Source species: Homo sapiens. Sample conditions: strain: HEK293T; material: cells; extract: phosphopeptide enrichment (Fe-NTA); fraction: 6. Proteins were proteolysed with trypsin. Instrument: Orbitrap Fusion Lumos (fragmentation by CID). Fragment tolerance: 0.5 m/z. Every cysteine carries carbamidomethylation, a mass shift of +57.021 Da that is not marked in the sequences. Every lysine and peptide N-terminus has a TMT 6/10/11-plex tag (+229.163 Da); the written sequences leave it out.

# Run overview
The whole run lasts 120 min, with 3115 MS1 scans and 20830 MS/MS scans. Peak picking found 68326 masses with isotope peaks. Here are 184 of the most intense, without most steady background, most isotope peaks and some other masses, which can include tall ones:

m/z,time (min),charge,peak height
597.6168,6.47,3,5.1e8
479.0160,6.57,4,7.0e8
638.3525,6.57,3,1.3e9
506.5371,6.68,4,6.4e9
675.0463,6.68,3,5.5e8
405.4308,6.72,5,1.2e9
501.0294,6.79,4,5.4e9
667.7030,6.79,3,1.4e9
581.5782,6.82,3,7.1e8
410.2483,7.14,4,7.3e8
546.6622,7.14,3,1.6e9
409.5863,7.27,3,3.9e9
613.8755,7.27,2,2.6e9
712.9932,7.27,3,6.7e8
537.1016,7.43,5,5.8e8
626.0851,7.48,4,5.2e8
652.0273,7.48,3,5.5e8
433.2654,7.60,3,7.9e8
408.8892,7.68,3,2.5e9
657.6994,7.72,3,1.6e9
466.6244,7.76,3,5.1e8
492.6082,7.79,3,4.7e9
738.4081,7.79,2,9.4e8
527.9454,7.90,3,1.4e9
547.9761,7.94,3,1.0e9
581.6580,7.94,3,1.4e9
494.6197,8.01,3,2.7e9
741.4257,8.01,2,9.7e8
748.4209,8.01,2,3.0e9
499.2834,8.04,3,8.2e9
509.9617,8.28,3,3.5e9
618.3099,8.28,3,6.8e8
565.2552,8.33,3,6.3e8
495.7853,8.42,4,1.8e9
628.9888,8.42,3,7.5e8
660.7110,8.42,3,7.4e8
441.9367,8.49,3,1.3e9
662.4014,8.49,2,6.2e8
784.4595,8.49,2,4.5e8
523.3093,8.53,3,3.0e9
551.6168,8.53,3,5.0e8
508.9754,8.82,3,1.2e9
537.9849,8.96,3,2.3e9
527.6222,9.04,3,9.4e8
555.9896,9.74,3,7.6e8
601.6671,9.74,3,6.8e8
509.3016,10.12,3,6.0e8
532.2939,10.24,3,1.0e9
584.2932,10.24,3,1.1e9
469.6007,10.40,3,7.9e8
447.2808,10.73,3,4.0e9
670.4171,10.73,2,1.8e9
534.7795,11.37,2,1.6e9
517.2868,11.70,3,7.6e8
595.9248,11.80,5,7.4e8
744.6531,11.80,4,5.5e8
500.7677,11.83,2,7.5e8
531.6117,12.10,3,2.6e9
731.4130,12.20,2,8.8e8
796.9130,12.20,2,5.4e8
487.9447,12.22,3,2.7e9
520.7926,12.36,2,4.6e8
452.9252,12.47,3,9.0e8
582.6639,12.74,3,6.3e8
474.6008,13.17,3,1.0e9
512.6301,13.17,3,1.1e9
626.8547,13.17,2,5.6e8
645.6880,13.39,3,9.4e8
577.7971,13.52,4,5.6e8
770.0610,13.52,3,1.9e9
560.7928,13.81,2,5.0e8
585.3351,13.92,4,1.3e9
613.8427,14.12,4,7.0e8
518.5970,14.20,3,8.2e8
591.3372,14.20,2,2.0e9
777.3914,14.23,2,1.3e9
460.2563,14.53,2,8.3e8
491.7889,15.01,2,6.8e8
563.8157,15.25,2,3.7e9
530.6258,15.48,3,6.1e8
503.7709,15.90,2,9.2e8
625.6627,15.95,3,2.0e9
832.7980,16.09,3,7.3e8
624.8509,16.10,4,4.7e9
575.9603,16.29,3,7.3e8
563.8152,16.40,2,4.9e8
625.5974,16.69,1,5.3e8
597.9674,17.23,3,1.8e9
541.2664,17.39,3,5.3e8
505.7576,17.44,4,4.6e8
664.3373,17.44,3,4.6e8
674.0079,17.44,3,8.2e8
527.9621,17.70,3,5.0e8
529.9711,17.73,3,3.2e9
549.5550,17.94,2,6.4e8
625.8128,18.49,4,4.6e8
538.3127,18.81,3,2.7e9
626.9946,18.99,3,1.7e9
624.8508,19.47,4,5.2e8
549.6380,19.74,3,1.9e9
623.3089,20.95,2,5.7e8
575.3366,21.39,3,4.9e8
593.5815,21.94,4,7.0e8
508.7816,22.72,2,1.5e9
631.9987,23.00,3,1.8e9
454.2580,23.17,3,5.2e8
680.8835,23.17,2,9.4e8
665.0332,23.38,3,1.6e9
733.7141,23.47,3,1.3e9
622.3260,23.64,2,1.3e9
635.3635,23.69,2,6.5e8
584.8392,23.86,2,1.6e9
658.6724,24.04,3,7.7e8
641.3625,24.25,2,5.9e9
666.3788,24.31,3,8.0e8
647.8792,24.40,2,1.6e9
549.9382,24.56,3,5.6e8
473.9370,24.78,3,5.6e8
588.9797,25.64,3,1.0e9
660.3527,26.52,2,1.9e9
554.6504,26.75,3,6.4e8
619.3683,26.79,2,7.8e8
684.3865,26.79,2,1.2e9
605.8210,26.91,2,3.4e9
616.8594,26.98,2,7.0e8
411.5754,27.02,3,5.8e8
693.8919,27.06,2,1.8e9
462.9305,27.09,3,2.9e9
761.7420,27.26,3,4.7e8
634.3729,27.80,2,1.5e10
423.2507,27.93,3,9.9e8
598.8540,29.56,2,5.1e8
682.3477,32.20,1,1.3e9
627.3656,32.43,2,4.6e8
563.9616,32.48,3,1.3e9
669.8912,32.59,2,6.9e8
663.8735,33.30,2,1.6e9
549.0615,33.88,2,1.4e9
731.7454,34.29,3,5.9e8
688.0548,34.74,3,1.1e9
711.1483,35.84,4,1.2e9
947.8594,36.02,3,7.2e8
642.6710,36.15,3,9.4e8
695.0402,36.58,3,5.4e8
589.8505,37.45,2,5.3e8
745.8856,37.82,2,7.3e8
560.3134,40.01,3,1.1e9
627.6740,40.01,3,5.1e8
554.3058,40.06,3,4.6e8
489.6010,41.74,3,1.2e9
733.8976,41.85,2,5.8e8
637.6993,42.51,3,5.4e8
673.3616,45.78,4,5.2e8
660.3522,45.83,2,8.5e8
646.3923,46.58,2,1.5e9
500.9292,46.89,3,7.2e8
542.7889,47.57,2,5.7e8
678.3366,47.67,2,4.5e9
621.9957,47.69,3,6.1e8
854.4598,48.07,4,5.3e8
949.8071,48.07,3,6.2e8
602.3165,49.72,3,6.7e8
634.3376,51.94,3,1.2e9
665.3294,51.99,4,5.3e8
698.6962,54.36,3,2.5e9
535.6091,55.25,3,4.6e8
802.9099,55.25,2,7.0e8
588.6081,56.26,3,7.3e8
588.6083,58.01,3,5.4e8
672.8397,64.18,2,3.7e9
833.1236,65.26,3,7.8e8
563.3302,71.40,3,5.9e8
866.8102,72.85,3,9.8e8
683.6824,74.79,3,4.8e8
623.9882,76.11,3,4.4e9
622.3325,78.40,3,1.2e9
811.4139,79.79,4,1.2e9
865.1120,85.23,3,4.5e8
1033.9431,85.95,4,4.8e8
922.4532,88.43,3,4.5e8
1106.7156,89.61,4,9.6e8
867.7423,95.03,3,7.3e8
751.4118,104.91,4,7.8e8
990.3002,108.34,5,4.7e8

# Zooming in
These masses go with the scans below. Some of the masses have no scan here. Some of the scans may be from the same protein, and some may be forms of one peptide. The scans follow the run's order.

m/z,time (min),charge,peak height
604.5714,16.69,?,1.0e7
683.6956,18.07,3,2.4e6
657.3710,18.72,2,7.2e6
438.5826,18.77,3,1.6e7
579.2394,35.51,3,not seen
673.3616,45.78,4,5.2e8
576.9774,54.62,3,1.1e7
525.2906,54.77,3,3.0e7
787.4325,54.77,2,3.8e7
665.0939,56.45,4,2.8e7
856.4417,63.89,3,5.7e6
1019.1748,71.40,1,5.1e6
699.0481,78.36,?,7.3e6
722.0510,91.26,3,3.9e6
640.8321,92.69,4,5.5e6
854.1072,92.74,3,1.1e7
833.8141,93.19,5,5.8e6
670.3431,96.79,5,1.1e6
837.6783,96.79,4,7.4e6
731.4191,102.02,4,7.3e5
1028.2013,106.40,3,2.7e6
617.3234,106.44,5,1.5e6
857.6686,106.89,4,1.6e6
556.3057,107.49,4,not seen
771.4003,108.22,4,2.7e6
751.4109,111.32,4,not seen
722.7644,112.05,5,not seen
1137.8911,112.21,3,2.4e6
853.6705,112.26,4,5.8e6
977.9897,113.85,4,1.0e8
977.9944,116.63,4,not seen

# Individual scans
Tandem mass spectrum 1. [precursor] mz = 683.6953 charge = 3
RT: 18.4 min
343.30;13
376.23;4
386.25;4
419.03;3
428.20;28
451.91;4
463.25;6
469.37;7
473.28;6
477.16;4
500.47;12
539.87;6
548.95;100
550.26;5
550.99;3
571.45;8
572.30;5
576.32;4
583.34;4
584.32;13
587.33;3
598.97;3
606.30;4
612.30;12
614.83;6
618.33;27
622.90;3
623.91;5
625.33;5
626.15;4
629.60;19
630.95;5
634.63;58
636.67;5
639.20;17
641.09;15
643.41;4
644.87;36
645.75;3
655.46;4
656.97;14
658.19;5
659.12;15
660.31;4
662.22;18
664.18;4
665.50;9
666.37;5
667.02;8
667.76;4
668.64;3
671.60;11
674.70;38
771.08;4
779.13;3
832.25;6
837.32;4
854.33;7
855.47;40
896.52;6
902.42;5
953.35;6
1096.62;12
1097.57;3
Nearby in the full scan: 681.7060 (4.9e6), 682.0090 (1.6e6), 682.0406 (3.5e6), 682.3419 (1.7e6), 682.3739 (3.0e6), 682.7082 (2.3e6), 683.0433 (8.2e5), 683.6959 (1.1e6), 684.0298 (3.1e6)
Possible sequences: no reliable match

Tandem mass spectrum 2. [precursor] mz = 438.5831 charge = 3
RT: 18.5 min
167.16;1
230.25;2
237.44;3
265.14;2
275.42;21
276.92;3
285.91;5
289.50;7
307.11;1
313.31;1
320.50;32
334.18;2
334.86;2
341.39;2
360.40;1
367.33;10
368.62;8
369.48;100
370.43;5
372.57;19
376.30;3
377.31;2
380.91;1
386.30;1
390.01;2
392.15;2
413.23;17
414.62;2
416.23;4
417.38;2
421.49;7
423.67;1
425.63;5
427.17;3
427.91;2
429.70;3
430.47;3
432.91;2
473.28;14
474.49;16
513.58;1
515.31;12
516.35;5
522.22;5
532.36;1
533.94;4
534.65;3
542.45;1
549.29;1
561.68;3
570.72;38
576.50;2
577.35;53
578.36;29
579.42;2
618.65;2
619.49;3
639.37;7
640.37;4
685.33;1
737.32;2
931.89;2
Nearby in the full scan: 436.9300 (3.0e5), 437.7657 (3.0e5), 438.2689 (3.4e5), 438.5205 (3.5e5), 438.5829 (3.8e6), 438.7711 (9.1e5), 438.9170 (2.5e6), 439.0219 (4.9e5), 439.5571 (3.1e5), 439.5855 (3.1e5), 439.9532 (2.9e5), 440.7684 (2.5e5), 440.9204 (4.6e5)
Possible sequences:
1) HPLPS[Phospho]PK 0.99
Protein: Serine/threonine-protein kinase WNK3 (WNK3, Q9BYP7)
Interpreted peaks:
mz,ion
320.50,y(4)-H3PO4++ or y(3)++
367.33,b(1)
369.48,y(4)++
372.57,b(5)-H3PO4++
376.30,y(1)
473.28,y(2)
474.49,y(6)++
577.35,b(3)
639.37,y(4)-H3PO4

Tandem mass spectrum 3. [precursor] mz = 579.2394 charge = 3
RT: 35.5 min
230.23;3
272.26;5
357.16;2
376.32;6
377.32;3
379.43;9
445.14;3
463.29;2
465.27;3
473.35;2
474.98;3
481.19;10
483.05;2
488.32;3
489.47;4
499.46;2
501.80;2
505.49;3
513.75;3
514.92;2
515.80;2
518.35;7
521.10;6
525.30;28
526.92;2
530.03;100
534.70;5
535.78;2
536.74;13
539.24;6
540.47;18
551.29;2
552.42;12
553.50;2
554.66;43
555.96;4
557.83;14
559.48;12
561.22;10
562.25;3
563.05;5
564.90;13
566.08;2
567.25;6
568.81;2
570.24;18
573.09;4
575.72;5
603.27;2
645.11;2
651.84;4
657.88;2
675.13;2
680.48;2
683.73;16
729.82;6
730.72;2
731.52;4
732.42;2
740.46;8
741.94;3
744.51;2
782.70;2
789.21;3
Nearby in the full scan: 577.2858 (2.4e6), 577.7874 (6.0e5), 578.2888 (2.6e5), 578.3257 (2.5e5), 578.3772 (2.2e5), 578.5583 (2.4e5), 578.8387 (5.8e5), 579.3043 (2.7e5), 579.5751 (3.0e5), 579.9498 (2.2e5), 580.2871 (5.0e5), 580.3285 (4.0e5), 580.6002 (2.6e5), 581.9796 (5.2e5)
Possible sequences: unknown

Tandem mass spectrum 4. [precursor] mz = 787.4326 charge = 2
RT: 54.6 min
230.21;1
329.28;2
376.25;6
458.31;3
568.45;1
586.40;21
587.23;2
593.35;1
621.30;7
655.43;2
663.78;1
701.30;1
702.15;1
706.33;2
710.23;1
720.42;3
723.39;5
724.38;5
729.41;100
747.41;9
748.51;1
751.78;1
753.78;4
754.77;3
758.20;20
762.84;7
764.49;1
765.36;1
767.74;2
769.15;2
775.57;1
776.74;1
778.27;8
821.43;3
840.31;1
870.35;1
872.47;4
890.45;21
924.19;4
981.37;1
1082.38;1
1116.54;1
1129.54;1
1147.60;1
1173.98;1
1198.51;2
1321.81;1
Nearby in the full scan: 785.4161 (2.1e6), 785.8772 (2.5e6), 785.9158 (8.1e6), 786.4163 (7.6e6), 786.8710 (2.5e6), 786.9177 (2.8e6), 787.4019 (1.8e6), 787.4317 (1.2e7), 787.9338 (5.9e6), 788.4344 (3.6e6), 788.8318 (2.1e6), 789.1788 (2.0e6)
Possible sequences:
1) VEYISS[Phospho]PLK 0.99
Protein: Zinc finger protein 174 (ZNF174, Q15697)
Interpreted peaks:
mz,ion
376.25,y(1)
458.31,b(2)
586.40,y(3)
587.23,y(3) M+1
621.30,b(3)
655.43,y(4)-H3PO4
706.33,a(4)
778.27,p-H2O++
821.43,b(5)
890.45,b(6)-H3PO4
1147.60,y(8)-H3PO4
1198.51,b(8)

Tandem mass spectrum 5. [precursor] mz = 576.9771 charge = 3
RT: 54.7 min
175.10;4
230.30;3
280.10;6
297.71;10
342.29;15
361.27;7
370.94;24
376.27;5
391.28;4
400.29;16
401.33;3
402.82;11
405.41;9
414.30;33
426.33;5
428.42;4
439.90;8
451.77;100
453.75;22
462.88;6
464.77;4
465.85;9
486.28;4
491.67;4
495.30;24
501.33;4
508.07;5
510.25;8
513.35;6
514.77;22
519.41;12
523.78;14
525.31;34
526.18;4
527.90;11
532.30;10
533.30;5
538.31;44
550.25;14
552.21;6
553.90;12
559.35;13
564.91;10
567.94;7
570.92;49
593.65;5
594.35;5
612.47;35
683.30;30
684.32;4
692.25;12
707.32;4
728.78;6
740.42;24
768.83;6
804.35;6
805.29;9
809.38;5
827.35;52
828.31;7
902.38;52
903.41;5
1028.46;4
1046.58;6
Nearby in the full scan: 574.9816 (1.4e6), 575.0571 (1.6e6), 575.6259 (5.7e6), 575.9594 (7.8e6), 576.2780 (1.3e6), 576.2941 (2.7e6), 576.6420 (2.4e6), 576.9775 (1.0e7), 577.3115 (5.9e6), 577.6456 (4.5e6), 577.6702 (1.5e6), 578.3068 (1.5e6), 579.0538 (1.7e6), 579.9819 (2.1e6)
Possible sequences:
1) PVSVAGSPLS[Phospho]PGPVR 0.99
Protein: Insulin receptor substrate 2 (IRS2, Q9Y4H2)
Interpreted peaks:
mz,ion
175.10,y(1)
342.29,b(5)++
370.94,y(3) or b(6)++
405.41,b(7)-H2O++
414.30,b(7)++
426.33,b(2)
451.77,y(8)++
453.75,b(8)-H2O++
462.88,b(8)++
495.30,y(9)++ or b(3)-H2O
510.25,y(11)-H3PO4++ or b(9)-H2O++
513.35,b(3)
514.77,y(10)-H2O++
519.41,b(9)++
523.78,y(10)++
525.31,y(5)
526.18,y(5) M+1
550.25,y(11)-H2O++
553.90,b(10)-H3PO4++
559.35,y(11)++
570.92,p-H2O+++
612.47,b(4)
683.30,b(5)
684.32,b(5) M+1
692.25,y(6)
707.32,y(7)-H3PO4
740.42,b(6)
804.35,y(8)-H3PO4
805.29,y(7)
809.38,b(7)-H2O
827.35,b(7)
828.31,b(7) M+1
902.38,y(8)
903.41,y(8) M+1
1028.46,y(10)-H2O
1046.58,y(10)

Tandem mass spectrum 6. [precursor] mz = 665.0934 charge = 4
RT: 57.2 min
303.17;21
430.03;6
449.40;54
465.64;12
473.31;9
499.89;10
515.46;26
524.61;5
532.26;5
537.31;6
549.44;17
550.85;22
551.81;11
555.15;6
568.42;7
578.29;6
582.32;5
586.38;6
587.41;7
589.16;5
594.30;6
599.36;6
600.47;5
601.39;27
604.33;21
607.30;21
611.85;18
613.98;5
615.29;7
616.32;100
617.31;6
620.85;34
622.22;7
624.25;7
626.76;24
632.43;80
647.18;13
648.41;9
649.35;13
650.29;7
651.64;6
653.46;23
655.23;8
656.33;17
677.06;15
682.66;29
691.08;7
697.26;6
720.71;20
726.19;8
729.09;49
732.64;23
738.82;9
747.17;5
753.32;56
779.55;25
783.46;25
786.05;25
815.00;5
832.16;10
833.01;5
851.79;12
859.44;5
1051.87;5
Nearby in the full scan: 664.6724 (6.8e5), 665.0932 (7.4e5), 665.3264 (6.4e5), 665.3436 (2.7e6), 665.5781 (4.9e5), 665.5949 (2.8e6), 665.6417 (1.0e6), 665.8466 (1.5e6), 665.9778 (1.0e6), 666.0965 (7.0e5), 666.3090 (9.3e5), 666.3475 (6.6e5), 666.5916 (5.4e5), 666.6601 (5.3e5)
Possible sequences: no confident match

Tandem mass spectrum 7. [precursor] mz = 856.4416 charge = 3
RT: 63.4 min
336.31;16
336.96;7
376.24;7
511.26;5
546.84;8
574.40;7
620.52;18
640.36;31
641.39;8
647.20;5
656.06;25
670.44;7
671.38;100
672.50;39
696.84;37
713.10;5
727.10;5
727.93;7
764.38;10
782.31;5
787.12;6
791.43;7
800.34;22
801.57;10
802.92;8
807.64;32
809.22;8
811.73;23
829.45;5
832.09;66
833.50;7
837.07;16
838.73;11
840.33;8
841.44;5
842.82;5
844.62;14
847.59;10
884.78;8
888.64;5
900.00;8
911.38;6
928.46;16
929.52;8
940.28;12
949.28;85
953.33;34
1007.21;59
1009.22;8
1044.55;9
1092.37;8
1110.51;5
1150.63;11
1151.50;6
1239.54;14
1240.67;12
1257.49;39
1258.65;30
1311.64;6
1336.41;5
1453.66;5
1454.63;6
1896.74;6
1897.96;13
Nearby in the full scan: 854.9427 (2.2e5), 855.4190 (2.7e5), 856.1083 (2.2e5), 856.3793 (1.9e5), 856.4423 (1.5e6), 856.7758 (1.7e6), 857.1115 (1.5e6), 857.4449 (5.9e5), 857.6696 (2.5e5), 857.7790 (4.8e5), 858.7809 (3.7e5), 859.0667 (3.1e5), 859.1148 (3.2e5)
Possible sequences:
1) AQSS[Phospho]PASATFPVSVQEPPTK 0.70
2) AQS[Phospho]SPASATFPVSVQEPPTK 0.15
3) AQSSPAS[Phospho]ATFPVSVQEPPTK 0.10
Protein: Histone deacetylase 4 (HDAC4, P56524)
Interpreted peaks for the first candidate:
mz,ion
336.31,y(4)++
376.24,y(1)
574.40,y(3)
620.52,b(10)-H2O++
656.06,y(10)++
671.38,y(4)
672.50,y(4) M+1
782.31,y(5)-H2O
800.34,y(5)
811.73,b(14)-H2O++ or b(14)-NH3++
840.33,b(7)-H3PO4
841.44,b(7)-H3PO4 M+1
884.78,b(15)++
900.00,b(16)-H3PO4++
928.46,y(6)
929.52,y(6) M+1
940.28,b(16)-H2O++ or b(16)-NH3++
949.28,b(16)++
1009.22,b(8)
1092.37,b(9)-H2O
1110.51,b(9)
1239.54,b(10)-H2O
1240.67,b(10)-H2O M+1
1257.49,b(10)
1258.65,b(10) M+1
1453.66,b(12)
1454.63,b(12) M+1
1896.74,b(16)

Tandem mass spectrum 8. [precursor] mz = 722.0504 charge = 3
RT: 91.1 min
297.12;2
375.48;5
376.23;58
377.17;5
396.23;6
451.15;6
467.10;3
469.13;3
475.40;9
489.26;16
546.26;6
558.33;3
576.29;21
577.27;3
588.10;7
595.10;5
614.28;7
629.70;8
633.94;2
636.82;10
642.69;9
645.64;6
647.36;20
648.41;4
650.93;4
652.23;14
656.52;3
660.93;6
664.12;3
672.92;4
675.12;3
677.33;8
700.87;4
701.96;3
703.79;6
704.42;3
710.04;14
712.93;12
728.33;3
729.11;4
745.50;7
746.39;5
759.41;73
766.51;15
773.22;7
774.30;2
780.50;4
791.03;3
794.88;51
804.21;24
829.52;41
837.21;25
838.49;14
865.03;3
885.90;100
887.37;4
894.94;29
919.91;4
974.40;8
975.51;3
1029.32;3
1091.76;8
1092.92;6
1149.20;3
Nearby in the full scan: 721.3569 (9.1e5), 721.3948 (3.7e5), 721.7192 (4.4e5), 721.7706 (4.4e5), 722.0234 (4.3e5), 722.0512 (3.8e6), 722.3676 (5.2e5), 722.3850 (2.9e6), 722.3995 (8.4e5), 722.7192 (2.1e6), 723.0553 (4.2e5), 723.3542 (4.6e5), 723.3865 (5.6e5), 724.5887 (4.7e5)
Possible sequences:
1) LTGS[Phospho]QLS[Phospho]ITQVASIK 0.50
2) LT[Phospho]GSQLS[Phospho]ITQVASIK 0.20
3) LT[Phospho]GS[Phospho]QLSITQVASIK 0.10
4) LTGSQLS[Phospho]IT[Phospho]QVASIK 0.10
Protein: Ras GTPase-activating protein nGAP (RASAL2, Q9UJF2)
Interpreted peaks for the first candidate:
mz,ion
376.23,y(1)
377.17,y(1) M+1
489.26,y(2)
546.26,b(8)-H3PO4++
558.33,y(3)-H2O
576.29,y(3)
577.27,y(3) M+1
636.82,b(9)-H2O++
647.36,y(4)
648.41,y(4) M+1
660.93,b(10)-H3PO4++
710.04,b(10)++
759.41,b(11)++
794.88,b(12)++
829.52,b(13)-H2O++
838.49,b(13)++
885.90,b(14)-H2O++
894.94,b(14)++

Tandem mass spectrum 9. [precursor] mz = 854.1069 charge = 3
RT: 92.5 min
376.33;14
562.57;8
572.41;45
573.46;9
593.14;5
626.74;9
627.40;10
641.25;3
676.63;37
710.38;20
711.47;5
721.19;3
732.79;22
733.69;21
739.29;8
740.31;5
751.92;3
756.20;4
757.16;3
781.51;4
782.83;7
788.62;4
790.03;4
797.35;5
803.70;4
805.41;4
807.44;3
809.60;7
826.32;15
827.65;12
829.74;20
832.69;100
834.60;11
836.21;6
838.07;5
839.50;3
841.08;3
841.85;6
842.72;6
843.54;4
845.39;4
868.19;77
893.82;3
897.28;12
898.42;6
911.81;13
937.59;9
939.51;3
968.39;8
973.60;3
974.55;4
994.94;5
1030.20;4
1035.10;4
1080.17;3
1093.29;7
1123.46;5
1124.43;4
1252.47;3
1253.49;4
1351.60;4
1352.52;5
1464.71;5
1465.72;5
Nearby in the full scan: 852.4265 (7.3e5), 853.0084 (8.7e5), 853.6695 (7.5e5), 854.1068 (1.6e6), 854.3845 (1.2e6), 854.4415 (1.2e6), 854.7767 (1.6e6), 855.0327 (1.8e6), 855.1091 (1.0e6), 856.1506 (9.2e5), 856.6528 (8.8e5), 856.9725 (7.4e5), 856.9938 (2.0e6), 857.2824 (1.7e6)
Possible sequences:
1) QMGYTEAIEVIQAASS[Phospho]PVK 0.99
Protein: Nuclear factor NF-kappa-B p105 subunit (NFKB1, P19838)
Interpreted peaks:
mz,ion
376.33,y(1)
572.41,y(3)
573.46,y(3) M+1
626.74,b(9)++
641.25,y(4)-H3PO4
676.63,b(10)++
710.38,y(11)-H2O++
732.79,b(11)++
739.29,y(4)
740.31,y(4) M+1
826.32,y(5)
832.69,b(13)++
868.19,b(14)++
897.28,y(6)
898.42,y(6) M+1
911.81,b(15)++
939.51,b(6)
968.39,y(7)
1123.46,b(8)
1124.43,b(8) M+1
1252.47,b(9)
1351.60,b(10)
1464.71,b(11)
1465.72,b(11) M+1

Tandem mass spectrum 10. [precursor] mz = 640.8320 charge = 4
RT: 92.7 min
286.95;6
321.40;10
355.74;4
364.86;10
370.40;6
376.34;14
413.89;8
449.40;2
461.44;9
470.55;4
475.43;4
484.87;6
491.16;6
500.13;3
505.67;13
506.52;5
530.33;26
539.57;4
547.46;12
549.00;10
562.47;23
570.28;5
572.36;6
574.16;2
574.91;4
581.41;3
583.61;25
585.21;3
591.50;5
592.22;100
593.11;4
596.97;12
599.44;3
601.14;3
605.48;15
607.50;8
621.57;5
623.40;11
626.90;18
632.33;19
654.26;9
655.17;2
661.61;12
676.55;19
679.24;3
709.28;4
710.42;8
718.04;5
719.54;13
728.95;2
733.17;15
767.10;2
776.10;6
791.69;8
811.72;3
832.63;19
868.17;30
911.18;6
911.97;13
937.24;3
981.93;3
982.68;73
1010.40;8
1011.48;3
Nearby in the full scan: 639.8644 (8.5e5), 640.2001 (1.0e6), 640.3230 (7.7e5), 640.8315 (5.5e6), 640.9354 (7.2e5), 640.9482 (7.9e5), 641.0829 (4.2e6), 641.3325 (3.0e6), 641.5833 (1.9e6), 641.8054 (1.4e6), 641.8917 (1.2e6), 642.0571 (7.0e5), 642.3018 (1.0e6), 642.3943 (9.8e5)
The same neutral mass as scan 9, in a different charge state and at about the same time. Shared peaks include scan 9's b(9)++, b(10)++, b(11)++, b(13)++, b(14)++, y(1) and y(3).
Possible sequences:
1) QMGYTEAIEVIQAASS[Phospho]PVK 0.95
Protein: Nuclear factor NF-kappa-B p105 subunit (NFKB1, P19838)
Interpreted peaks:
mz,ion
321.40,y(4)-H3PO4++
364.86,y(5)-H3PO4++
376.34,y(1)
475.43,y(2)
549.00,y(8)++
562.47,b(8)++
572.36,y(3)
605.48,y(9)++
626.90,b(9)++
676.55,b(10)++
709.28,b(4)
719.54,y(11)++
733.17,b(11)++
776.10,y(12)++
832.63,b(13)++
868.17,b(14)++
1010.40,b(7)
1011.48,b(7) M+1

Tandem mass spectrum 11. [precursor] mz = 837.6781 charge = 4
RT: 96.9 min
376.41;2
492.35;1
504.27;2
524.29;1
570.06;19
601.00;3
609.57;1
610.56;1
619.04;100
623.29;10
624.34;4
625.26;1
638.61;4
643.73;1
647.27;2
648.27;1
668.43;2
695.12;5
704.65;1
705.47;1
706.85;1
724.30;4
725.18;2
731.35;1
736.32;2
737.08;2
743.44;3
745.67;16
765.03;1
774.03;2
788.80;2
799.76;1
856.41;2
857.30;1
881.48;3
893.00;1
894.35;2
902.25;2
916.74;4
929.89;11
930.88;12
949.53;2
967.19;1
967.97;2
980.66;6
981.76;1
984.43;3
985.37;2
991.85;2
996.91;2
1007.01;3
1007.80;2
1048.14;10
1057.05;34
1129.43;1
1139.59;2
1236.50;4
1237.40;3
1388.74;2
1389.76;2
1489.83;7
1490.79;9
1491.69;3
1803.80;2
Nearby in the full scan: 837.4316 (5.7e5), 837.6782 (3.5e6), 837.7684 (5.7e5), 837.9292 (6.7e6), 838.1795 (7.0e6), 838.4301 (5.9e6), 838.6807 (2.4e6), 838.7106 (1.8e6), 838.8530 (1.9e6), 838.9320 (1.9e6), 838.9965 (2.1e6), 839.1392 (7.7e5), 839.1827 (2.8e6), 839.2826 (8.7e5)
Possible sequences:
1) EAEALLQSM[Oxidation]GLTPESPIVPPPMS[Phospho]PSSK 0.95
Protein: Isoform 2B of Cytoplasmic dynein 1 intermediate chain 2 (DYNC1I2, Q13409-2)
Interpreted peaks:
mz,ion
376.41,y(1)
570.06,y(9)-H3PO4++
619.04,y(9)++
668.43,y(10)++
724.30,y(12)-H3PO4++
743.44,b(5)
745.67,b(12)++
856.41,b(6)
857.30,b(6) M+1
929.89,y(15)++
980.66,y(16)++
984.43,b(7)
985.37,b(7) M+1
1007.01,b(17)++
1057.05,b(18)++
1139.59,y(8)
1236.50,y(9)
1237.40,y(9) M+1
1388.74,b(11)
1389.76,b(11) M+1
1489.83,b(12)

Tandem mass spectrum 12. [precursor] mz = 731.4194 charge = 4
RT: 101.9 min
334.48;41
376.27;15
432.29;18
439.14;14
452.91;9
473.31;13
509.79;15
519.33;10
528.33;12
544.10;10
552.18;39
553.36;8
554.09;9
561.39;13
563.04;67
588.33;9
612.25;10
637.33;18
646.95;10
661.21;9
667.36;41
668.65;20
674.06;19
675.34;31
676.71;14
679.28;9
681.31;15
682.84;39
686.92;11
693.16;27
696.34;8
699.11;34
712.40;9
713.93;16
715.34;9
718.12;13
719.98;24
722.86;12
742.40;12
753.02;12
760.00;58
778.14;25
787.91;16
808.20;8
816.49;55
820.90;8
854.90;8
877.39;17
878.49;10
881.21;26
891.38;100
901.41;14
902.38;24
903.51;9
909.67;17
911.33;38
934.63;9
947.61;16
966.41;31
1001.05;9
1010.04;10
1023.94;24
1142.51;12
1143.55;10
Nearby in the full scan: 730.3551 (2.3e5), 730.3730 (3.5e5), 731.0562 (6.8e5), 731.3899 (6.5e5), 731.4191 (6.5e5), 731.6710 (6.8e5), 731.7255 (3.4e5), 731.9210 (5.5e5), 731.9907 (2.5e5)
Possible sequences:
1) GIPLATGDTSPEPELLPGAPLPPPK 0.90
Protein: Eukaryotic translation initiation factor 3 subunit G (EIF3G, O75821)
Interpreted peaks:
mz,ion
334.48,y(4)++
376.27,y(1)
473.31,y(2)
552.18,y(9)++ or y(3)-H2O
667.36,y(4)
681.31,b(5)
778.14,y(13)++
877.39,y(6)
878.49,y(6) M+1
891.38,y(15)++
911.33,b(16)++
934.63,y(16)++
1142.51,b(10)
1143.55,b(10) M+1

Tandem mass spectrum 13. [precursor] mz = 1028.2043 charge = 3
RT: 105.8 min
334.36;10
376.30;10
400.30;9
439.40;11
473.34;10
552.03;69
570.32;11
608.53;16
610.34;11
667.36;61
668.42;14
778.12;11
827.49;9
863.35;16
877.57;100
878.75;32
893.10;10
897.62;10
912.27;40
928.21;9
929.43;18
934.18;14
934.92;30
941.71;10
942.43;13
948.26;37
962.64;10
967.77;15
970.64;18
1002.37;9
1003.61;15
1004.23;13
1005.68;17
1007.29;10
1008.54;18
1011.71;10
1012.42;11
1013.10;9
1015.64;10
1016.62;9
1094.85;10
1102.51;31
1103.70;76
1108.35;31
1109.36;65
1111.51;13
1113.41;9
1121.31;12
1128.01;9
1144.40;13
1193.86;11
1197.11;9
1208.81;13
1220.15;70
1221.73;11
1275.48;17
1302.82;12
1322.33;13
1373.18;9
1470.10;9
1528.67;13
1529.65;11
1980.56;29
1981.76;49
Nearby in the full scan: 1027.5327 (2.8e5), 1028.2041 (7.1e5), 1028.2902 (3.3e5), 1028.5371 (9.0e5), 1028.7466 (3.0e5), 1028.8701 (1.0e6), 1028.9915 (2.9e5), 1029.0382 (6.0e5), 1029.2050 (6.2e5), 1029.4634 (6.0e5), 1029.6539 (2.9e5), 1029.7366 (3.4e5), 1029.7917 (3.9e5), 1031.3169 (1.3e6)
Relative to scan 12, this peptide measures about 159.94 Da heavier. Recurring here: scan 12's y(1), y(2), y(4), y(4)++, y(6) and y(13)++.
Possible sequences:
1) GIPLAT[Phospho]GDTS[Phospho]PEPELLPGAPLPPPK 0.60
2) GIPLATGDT[Phospho]S[Phospho]PEPELLPGAPLPPPK 0.30
3) GIPLAT[Phospho]GDT[Phospho]SPEPELLPGAPLPPPK 0.05
Protein: Eukaryotic translation initiation factor 3 subunit G (EIF3G, O75821)
Interpreted peaks for the first candidate:
mz,ion
334.36,y(4)++
376.30,y(1)
400.30,b(2)
439.40,y(6)++
473.34,y(2)
552.03,y(9)++
570.32,y(3)
608.53,y(10)++
610.34,b(4)
667.36,y(4)
668.42,y(4) M+1
778.12,y(13)++
877.57,y(6)
878.75,y(6) M+1
934.92,b(15)++
948.26,y(7)
1005.68,y(8)
1102.51,y(9)
1103.70,b(19)++
1111.51,y(19)++
1208.81,b(21)++
1528.67,b(12)
1529.65,b(12) M+1

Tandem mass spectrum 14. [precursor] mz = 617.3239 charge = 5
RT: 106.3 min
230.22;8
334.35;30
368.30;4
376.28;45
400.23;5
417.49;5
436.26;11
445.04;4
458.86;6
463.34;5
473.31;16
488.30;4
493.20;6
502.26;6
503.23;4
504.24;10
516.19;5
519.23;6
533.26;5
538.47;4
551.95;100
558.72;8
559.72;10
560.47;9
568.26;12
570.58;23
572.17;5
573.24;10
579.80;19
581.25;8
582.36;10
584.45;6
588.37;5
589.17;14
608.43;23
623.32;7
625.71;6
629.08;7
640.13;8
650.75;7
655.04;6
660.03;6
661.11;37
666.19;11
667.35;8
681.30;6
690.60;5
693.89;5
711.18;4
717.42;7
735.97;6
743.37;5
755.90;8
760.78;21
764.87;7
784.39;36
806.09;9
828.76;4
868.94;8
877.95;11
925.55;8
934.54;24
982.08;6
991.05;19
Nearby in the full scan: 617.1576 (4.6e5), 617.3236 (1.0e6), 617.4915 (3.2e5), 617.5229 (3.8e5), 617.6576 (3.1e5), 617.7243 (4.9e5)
Compared with scan 12, this peptide measures about 159.93 Da heavier. Recurring here: scan 12's y(1), y(2) and y(4)++.
Possible sequences:
1) GIPLAT[Phospho]GDTS[Phospho]PEPELLPGAPLPPPK 0.75
2) GIPLATGDT[Phospho]S[Phospho]PEPELLPGAPLPPPK 0.25
Protein: Eukaryotic translation initiation factor 3 subunit G (EIF3G, O75821)
Interpreted peaks for the first candidate:
mz,ion
334.35,y(4)++
376.28,y(1)
400.23,b(2)
473.31,y(2)
551.95,y(9)++
570.58,y(3)
608.43,y(10)++
755.90,b(12)-H2O++
868.94,b(14)-H2O++
877.95,b(14)++
925.55,b(15)-H2O++ or y(16)-H3PO4++
934.54,b(15)++

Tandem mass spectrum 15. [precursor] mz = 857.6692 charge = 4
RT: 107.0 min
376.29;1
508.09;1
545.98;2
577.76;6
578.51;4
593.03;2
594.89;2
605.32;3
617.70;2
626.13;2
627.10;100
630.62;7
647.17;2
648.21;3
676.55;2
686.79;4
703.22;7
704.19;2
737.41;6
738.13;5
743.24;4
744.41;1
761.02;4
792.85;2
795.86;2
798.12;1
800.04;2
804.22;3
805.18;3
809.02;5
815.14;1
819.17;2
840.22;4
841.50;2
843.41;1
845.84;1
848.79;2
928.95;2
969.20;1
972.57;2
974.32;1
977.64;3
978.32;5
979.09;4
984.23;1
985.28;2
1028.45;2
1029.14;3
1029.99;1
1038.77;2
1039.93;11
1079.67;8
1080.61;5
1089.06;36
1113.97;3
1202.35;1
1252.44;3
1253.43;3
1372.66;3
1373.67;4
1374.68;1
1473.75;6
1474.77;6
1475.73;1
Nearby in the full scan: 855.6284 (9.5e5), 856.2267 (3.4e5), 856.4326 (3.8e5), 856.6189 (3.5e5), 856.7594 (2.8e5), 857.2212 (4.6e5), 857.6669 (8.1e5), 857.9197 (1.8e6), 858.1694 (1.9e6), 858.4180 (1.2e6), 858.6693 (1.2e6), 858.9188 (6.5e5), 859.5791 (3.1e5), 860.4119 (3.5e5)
Possible sequences:
1) EAEALLQSMGLTPES[Phospho]PIVPPPM[Oxidation]S[Phospho]PSSK 0.80
Protein: Isoform 2B of Cytoplasmic dynein 1 intermediate chain 2 (DYNC1I2, Q13409-2), if the peptide is right
Interpreted peaks:
mz,ion
577.76,y(9)-H3PO4++
627.10,y(9)++ or y(10)-H3PO4++
647.17,y(4)
743.24,b(5)
744.41,b(5) M+1
1028.45,y(16)++
1039.93,b(18)-H3PO4++
1079.67,b(18)-H2O++
1252.44,y(9)
1372.66,b(11)
1473.75,b(12)
1474.77,b(12) M+1

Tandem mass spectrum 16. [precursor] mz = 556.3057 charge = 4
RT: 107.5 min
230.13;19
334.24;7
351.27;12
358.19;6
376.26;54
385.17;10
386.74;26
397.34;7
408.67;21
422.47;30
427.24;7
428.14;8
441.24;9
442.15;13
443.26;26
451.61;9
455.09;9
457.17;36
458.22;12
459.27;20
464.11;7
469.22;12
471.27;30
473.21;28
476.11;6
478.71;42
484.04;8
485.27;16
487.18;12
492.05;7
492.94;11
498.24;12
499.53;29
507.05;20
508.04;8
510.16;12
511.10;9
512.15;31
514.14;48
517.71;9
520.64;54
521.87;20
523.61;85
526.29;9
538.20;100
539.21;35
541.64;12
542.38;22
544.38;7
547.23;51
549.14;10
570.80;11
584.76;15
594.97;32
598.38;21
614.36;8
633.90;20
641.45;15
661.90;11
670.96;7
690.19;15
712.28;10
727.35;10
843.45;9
Possible sequences:
1) DDLQAAIALSLLES[Phospho]PK 0.99
Protein: Ubiquitin carboxyl-terminal hydrolase 28 (USP28, Q96RU2)
Interpreted peaks:
mz,ion
358.19,y(1)-H2O
376.26,y(1)
473.21,y(2)
514.14,b(8)++
542.38,y(3)-H3PO4
570.80,b(9)++
598.38,y(8)++
614.36,b(10)++
633.90,y(9)++
670.96,b(11)++
727.35,b(12)++
843.45,b(6)

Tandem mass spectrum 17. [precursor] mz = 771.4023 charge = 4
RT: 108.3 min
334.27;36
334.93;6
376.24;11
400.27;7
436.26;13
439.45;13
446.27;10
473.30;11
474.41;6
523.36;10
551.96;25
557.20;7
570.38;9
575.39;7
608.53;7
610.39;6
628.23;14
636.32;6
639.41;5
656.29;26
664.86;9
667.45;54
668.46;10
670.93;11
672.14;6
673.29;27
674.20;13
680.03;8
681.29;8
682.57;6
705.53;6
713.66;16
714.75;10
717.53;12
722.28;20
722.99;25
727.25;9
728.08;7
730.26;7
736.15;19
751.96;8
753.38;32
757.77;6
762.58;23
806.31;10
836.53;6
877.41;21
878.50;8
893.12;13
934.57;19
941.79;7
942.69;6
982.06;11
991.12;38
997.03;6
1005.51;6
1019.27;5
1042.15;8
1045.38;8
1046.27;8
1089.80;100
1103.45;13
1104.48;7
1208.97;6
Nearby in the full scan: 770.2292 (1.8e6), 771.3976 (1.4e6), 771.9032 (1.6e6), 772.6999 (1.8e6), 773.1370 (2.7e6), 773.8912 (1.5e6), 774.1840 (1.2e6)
Possible sequences:
1) GIPLAT[Phospho]GDTS[Phospho]PEPELLPGAPLPPPK 0.50
2) GIPLATGDT[Phospho]S[Phospho]PEPELLPGAPLPPPK 0.45
Protein: Eukaryotic translation initiation factor 3 subunit G (EIF3G, O75821)
Interpreted peaks for the first candidate:
mz,ion
334.27,y(4)++
376.24,y(1)
400.27,b(2)
439.45,y(6)++
473.30,y(2)
551.96,y(9)++
570.38,y(3)
608.53,y(10)++
610.39,b(4)
664.86,y(11)++
667.45,y(4)
668.46,y(4) M+1
681.29,b(5)
762.58,y(5)-H2O
877.41,y(6)
878.50,y(6) M+1
934.57,b(15)++
982.06,b(16)-H2O++
991.12,b(16)++
1005.51,y(8)
1019.27,b(18)-H3PO4++
1103.45,b(19)++ or b(20)-H3PO4++

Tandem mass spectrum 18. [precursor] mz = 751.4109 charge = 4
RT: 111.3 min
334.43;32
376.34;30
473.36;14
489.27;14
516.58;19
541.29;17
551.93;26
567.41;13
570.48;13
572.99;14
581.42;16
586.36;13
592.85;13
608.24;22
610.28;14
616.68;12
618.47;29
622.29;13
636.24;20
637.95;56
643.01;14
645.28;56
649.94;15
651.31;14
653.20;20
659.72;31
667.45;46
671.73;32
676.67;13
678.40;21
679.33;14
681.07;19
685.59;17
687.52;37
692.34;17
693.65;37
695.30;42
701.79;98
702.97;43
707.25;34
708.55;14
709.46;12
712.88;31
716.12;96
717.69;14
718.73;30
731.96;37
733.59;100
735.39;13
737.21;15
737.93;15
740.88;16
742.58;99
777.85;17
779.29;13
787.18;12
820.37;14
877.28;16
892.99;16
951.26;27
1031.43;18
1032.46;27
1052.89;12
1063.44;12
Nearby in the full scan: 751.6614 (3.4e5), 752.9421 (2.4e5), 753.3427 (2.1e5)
Compared with scan 12, the neutral mass is about 79.97 Da heavier. Recurring here: scan 12's y(1), y(2), y(4), y(4)++ and y(13)++. Shifted by that mass, divided by the ion's charge: scan 12's b(16)++ to 951.26.
Possible sequences:
1) GIPLATGDTS[Phospho]PEPELLPGAPLPPPK 0.65
2) GIPLAT[Phospho]GDTSPEPELLPGAPLPPPK 0.10
3) GIPLATGDT[Phospho]SPEPELLPGAPLPPPK 0.10
Protein: Eukaryotic translation initiation factor 3 subunit G (EIF3G, O75821)
Interpreted peaks for the first candidate:
mz,ion
334.43,y(4)++
376.34,y(1)
473.36,y(2)
570.48,y(3)
610.28,b(4)
667.45,y(4)
716.12,b(12)-H2O++
777.85,y(13)++
951.26,b(16)++
1063.44,b(19)++ or b(20)-H3PO4++

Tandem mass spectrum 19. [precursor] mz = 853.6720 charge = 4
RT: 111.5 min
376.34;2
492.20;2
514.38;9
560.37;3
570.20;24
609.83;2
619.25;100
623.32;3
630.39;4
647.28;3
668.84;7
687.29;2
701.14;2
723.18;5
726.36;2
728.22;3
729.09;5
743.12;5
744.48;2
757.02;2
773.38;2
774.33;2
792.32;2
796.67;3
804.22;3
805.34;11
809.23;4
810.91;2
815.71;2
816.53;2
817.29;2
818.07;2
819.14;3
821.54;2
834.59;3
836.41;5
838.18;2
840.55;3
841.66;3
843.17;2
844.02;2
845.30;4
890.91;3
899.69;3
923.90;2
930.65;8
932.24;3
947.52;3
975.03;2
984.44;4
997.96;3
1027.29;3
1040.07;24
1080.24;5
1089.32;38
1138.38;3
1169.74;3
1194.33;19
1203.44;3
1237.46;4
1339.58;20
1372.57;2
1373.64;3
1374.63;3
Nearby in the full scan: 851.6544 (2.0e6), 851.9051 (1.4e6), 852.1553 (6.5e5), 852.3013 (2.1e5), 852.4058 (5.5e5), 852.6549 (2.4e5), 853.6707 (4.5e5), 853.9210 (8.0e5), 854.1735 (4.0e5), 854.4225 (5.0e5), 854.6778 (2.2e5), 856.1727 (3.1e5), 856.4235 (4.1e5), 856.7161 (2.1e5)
Possible sequences:
1) EAEALLQSMGLT[Phospho]PESPIVPPPMS[Phospho]PSSK 0.55
2) EAEALLQS[Phospho]MGLTPESPIVPPPMS[Phospho]PSSK 0.20
3) EAEALLQSMGLTPES[Phospho]PIVPPPMS[Phospho]PSSK 0.15
Protein: Isoform 2B of Cytoplasmic dynein 1 intermediate chain 2 (DYNC1I2, Q13409-2)
Interpreted peaks for the first candidate:
mz,ion
570.20,y(8)++ or y(9)-H3PO4++
619.25,y(10)-H3PO4++ or y(9)++
647.28,y(4)
984.44,b(7)
1138.38,y(9)-H3PO4
1237.46,y(10)-H3PO4
1372.57,b(11)

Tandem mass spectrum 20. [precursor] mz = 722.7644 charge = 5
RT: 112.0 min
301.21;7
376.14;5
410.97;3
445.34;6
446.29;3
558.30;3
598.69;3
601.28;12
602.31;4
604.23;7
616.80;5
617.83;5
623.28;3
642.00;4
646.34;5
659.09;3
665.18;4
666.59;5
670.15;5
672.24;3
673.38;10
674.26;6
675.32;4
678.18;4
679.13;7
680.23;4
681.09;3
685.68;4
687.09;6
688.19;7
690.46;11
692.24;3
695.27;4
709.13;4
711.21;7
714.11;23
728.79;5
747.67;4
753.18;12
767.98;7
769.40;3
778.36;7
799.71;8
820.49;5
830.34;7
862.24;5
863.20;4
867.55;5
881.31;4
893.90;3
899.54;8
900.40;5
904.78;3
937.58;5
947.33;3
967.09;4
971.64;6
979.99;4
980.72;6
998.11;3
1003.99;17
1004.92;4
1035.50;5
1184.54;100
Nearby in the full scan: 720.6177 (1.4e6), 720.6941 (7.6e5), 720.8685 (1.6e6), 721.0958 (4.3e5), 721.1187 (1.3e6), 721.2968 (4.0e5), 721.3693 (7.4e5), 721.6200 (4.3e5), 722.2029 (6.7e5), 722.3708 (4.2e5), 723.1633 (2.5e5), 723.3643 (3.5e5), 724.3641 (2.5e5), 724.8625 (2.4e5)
Possible sequences: not identified

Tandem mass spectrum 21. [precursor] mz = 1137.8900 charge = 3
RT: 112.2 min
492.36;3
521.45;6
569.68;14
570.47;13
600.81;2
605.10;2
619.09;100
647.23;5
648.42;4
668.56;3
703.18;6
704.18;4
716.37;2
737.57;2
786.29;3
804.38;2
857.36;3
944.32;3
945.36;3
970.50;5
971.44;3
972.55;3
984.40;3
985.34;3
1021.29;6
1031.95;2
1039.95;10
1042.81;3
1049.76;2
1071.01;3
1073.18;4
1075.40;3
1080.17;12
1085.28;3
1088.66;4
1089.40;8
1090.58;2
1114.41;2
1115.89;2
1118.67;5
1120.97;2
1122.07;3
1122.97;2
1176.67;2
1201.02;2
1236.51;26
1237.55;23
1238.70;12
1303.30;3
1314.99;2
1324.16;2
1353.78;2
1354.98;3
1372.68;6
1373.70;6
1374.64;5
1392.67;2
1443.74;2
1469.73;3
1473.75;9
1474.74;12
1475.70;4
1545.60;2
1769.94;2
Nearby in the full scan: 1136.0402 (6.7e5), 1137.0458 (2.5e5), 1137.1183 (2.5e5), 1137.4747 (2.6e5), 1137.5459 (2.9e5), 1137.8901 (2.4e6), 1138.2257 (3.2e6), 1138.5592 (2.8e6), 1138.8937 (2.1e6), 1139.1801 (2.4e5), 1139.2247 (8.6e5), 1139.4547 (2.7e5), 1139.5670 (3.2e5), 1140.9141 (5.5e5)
Relative to scan 11, this peptide measures about 63.96 Da heavier. Recurring here: scan 11's b(7), y(9) and y(9)++.
Possible sequences:
1) EAEALLQSMGLTPES[Phospho]PIVPPPMS[Phospho]PSSK 0.80
Protein: Isoform 2B of Cytoplasmic dynein 1 intermediate chain 2 (DYNC1I2, Q13409-2), if the peptide is right
Interpreted peaks:
mz,ion
569.68,y(9)-H3PO4++
619.09,y(9)++
647.23,y(4)
716.37,y(5)-H3PO4
944.32,y(7)-H3PO4
945.36,y(6)
984.40,b(7)
1039.95,b(18)-H3PO4++
1122.07,y(19)-H3PO4++
1236.51,y(9)
1372.68,b(11)
1373.70,b(11) M+1
1469.73,b(26)-H3PO4++
1473.75,b(12)
1545.60,y(12)

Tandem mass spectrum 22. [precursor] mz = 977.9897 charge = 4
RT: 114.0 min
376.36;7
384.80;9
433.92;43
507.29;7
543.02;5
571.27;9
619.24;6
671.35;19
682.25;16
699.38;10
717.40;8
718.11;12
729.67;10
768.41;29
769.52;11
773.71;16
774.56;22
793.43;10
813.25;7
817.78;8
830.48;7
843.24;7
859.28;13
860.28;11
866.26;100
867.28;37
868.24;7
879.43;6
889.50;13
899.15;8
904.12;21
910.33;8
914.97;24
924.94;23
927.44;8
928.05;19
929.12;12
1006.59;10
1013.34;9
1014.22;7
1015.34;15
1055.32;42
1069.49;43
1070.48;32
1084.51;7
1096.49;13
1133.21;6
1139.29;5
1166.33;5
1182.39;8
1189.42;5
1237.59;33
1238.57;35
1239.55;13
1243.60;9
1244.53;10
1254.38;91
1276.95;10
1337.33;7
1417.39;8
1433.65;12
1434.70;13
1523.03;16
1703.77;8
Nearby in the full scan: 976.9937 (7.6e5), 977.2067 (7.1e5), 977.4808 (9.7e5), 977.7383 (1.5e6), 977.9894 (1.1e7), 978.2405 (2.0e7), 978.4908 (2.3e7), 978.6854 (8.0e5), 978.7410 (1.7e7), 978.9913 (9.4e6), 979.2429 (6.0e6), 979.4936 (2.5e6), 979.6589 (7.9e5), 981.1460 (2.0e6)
Possible sequences:
1) ILDPNTGEPAPVLSS[Phospho]PPPADVSTFLAFPS[Phospho]PEK 0.80
2) ILDPNTGEPAPVLS[Phospho]SPPPADVSTFLAFPS[Phospho]PEK 0.10
3) ILDPNTGEPAPVLSSPPPADVS[Phospho]TFLAFPS[Phospho]PEK 0.05
Protein: Ran GTPase-activating protein 1 (RANGAP1, P46060)
Interpreted peaks for the first candidate:
mz,ion
376.36,y(1)
384.80,y(5)-H3PO4++
433.92,y(5)++
507.29,y(6)++
571.27,b(3)
619.24,b(10)++
671.35,y(4)-H3PO4
718.11,y(11)-H3PO4++
768.41,y(5)-H3PO4
769.52,y(5)-H3PO4 M+1
866.26,y(5)
867.28,y(5) M+1
1006.59,y(16)++
1013.34,y(6)
1014.22,y(6) M+1
1055.32,y(17)++
1069.49,b(8)
1070.48,b(8) M+1
1084.51,y(7)
1133.21,y(19)-H3PO4++
1166.33,b(9)
1182.39,y(19)++
1237.59,b(10)
1238.57,y(20)++
1433.65,b(12)
1434.70,y(11)-H3PO4

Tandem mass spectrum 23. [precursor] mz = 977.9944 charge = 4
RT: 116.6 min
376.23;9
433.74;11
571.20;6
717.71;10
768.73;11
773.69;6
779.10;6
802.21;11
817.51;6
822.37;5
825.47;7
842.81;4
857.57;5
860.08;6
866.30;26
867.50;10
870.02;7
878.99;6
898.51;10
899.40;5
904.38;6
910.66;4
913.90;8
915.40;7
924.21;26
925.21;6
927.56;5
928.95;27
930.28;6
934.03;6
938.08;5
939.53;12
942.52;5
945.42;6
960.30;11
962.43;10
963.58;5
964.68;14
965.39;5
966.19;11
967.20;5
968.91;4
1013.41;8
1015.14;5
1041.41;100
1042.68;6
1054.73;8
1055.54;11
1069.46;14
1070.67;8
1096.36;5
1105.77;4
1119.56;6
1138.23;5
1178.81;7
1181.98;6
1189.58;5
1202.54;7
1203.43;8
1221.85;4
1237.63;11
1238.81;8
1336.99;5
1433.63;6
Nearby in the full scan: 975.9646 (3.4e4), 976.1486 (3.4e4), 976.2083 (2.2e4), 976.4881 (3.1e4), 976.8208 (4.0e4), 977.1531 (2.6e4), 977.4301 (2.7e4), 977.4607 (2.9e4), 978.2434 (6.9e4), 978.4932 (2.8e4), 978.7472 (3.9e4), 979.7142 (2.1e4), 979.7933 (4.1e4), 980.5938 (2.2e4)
Possible sequences:
1) ILDPNTGEPAPVLSS[Phospho]PPPADVSTFLAFPS[Phospho]PEK 0.40
2) ILDPNTGEPAPVLSSPPPADVS[Phospho]TFLAFPS[Phospho]PEK 0.30
3) ILDPNTGEPAPVLSSPPPADVST[Phospho]FLAFPS[Phospho]PEK 0.15
Protein: Ran GTPase-activating protein 1 (RANGAP1, P46060)
Interpreted peaks for the first candidate:
mz,ion
376.23,y(1)
433.74,y(5)++
571.20,b(3)
866.30,y(5)
867.50,y(5) M+1
915.40,y(6)-H3PO4
1013.41,y(6)
1041.41,a(8)
1069.46,b(8)
1181.98,y(19)++
1237.63,b(10)
1433.63,b(12)

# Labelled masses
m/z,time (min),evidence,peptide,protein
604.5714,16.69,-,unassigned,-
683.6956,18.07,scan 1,unassigned,-
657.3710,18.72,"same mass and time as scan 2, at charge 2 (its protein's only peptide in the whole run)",HPLPS[Phospho]PK,WNK3 (rests on one peptide)
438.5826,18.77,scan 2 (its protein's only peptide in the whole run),HPLPS[Phospho]PK,WNK3 (rests on one peptide)
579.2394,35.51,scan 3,unassigned,-
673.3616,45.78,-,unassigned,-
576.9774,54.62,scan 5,PVSVAGSPLS[Phospho]PGPVR,IRS2
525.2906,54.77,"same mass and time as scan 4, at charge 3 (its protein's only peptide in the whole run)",VEYISS[Phospho]PLK,ZNF174 (rests on one peptide)
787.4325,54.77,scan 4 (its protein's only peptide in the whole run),VEYISS[Phospho]PLK,ZNF174 (rests on one peptide)
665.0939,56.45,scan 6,unassigned,-
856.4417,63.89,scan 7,AQSS[Phospho]PASATFPVSVQEPPTK (site uncertain),HDAC4
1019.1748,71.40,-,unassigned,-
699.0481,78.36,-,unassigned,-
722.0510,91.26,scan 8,LTGS[Phospho]QLS[Phospho]ITQVASIK (site uncertain),RASAL2
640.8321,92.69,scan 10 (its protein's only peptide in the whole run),QMGYTEAIEVIQAASS[Phospho]PVK,NFKB1 (rests on one peptide)
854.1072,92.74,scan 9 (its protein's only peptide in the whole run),QMGYTEAIEVIQAASS[Phospho]PVK,NFKB1 (rests on one peptide)
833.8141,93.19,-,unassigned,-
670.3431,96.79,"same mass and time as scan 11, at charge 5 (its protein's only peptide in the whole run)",EAEALLQSM[Oxidation]GLTPESPIVPPPMS[Phospho]PSSK,DYNC1I2 (rests on one peptide)
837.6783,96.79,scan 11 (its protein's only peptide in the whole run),EAEALLQSM[Oxidation]GLTPESPIVPPPMS[Phospho]PSSK,DYNC1I2 (rests on one peptide)
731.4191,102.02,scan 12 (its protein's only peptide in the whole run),GIPLATGDTSPEPELLPGAPLPPPK,EIF3G (rests on one peptide)
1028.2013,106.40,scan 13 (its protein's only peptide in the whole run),GIPLAT[Phospho]GDTS[Phospho]PEPELLPGAPLPPPK (site uncertain),EIF3G (rests on one peptide)
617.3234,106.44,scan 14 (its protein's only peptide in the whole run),GIPLAT[Phospho]GDTS[Phospho]PEPELLPGAPLPPPK (site uncertain),EIF3G (rests on one peptide)
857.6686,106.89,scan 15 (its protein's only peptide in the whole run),EAEALLQSMGLTPES[Phospho]PIVPPPM[Oxidation]S[Phospho]PSSK (uncertain),"DYNC1I2, if the peptide is right (rests on one peptide)"
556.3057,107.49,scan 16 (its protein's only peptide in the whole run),DDLQAAIALSLLES[Phospho]PK,USP28 (rests on one peptide)
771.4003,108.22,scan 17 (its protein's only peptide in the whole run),GIPLAT[Phospho]GDTS[Phospho]PEPELLPGAPLPPPK (site uncertain),EIF3G (rests on one peptide)
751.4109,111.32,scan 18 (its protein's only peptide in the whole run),GIPLATGDTS[Phospho]PEPELLPGAPLPPPK (site uncertain),EIF3G (rests on one peptide)
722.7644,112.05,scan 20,unassigned,-
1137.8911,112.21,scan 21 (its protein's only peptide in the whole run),EAEALLQSMGLTPES[Phospho]PIVPPPMS[Phospho]PSSK (uncertain),"DYNC1I2, if the peptide is right (rests on one peptide)"
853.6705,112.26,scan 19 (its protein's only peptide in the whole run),EAEALLQSMGLT[Phospho]PESPIVPPPMS[Phospho]PSSK (site uncertain),DYNC1I2 (rests on one peptide)
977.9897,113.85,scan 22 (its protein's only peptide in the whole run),ILDPNTGEPAPVLSS[Phospho]PPPADVSTFLAFPS[Phospho]PEK (site uncertain),RANGAP1 (rests on one peptide)
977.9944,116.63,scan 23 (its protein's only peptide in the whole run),ILDPNTGEPAPVLSS[Phospho]PPPADVSTFLAFPS[Phospho]PEK (site uncertain),RANGAP1 (rests on one peptide)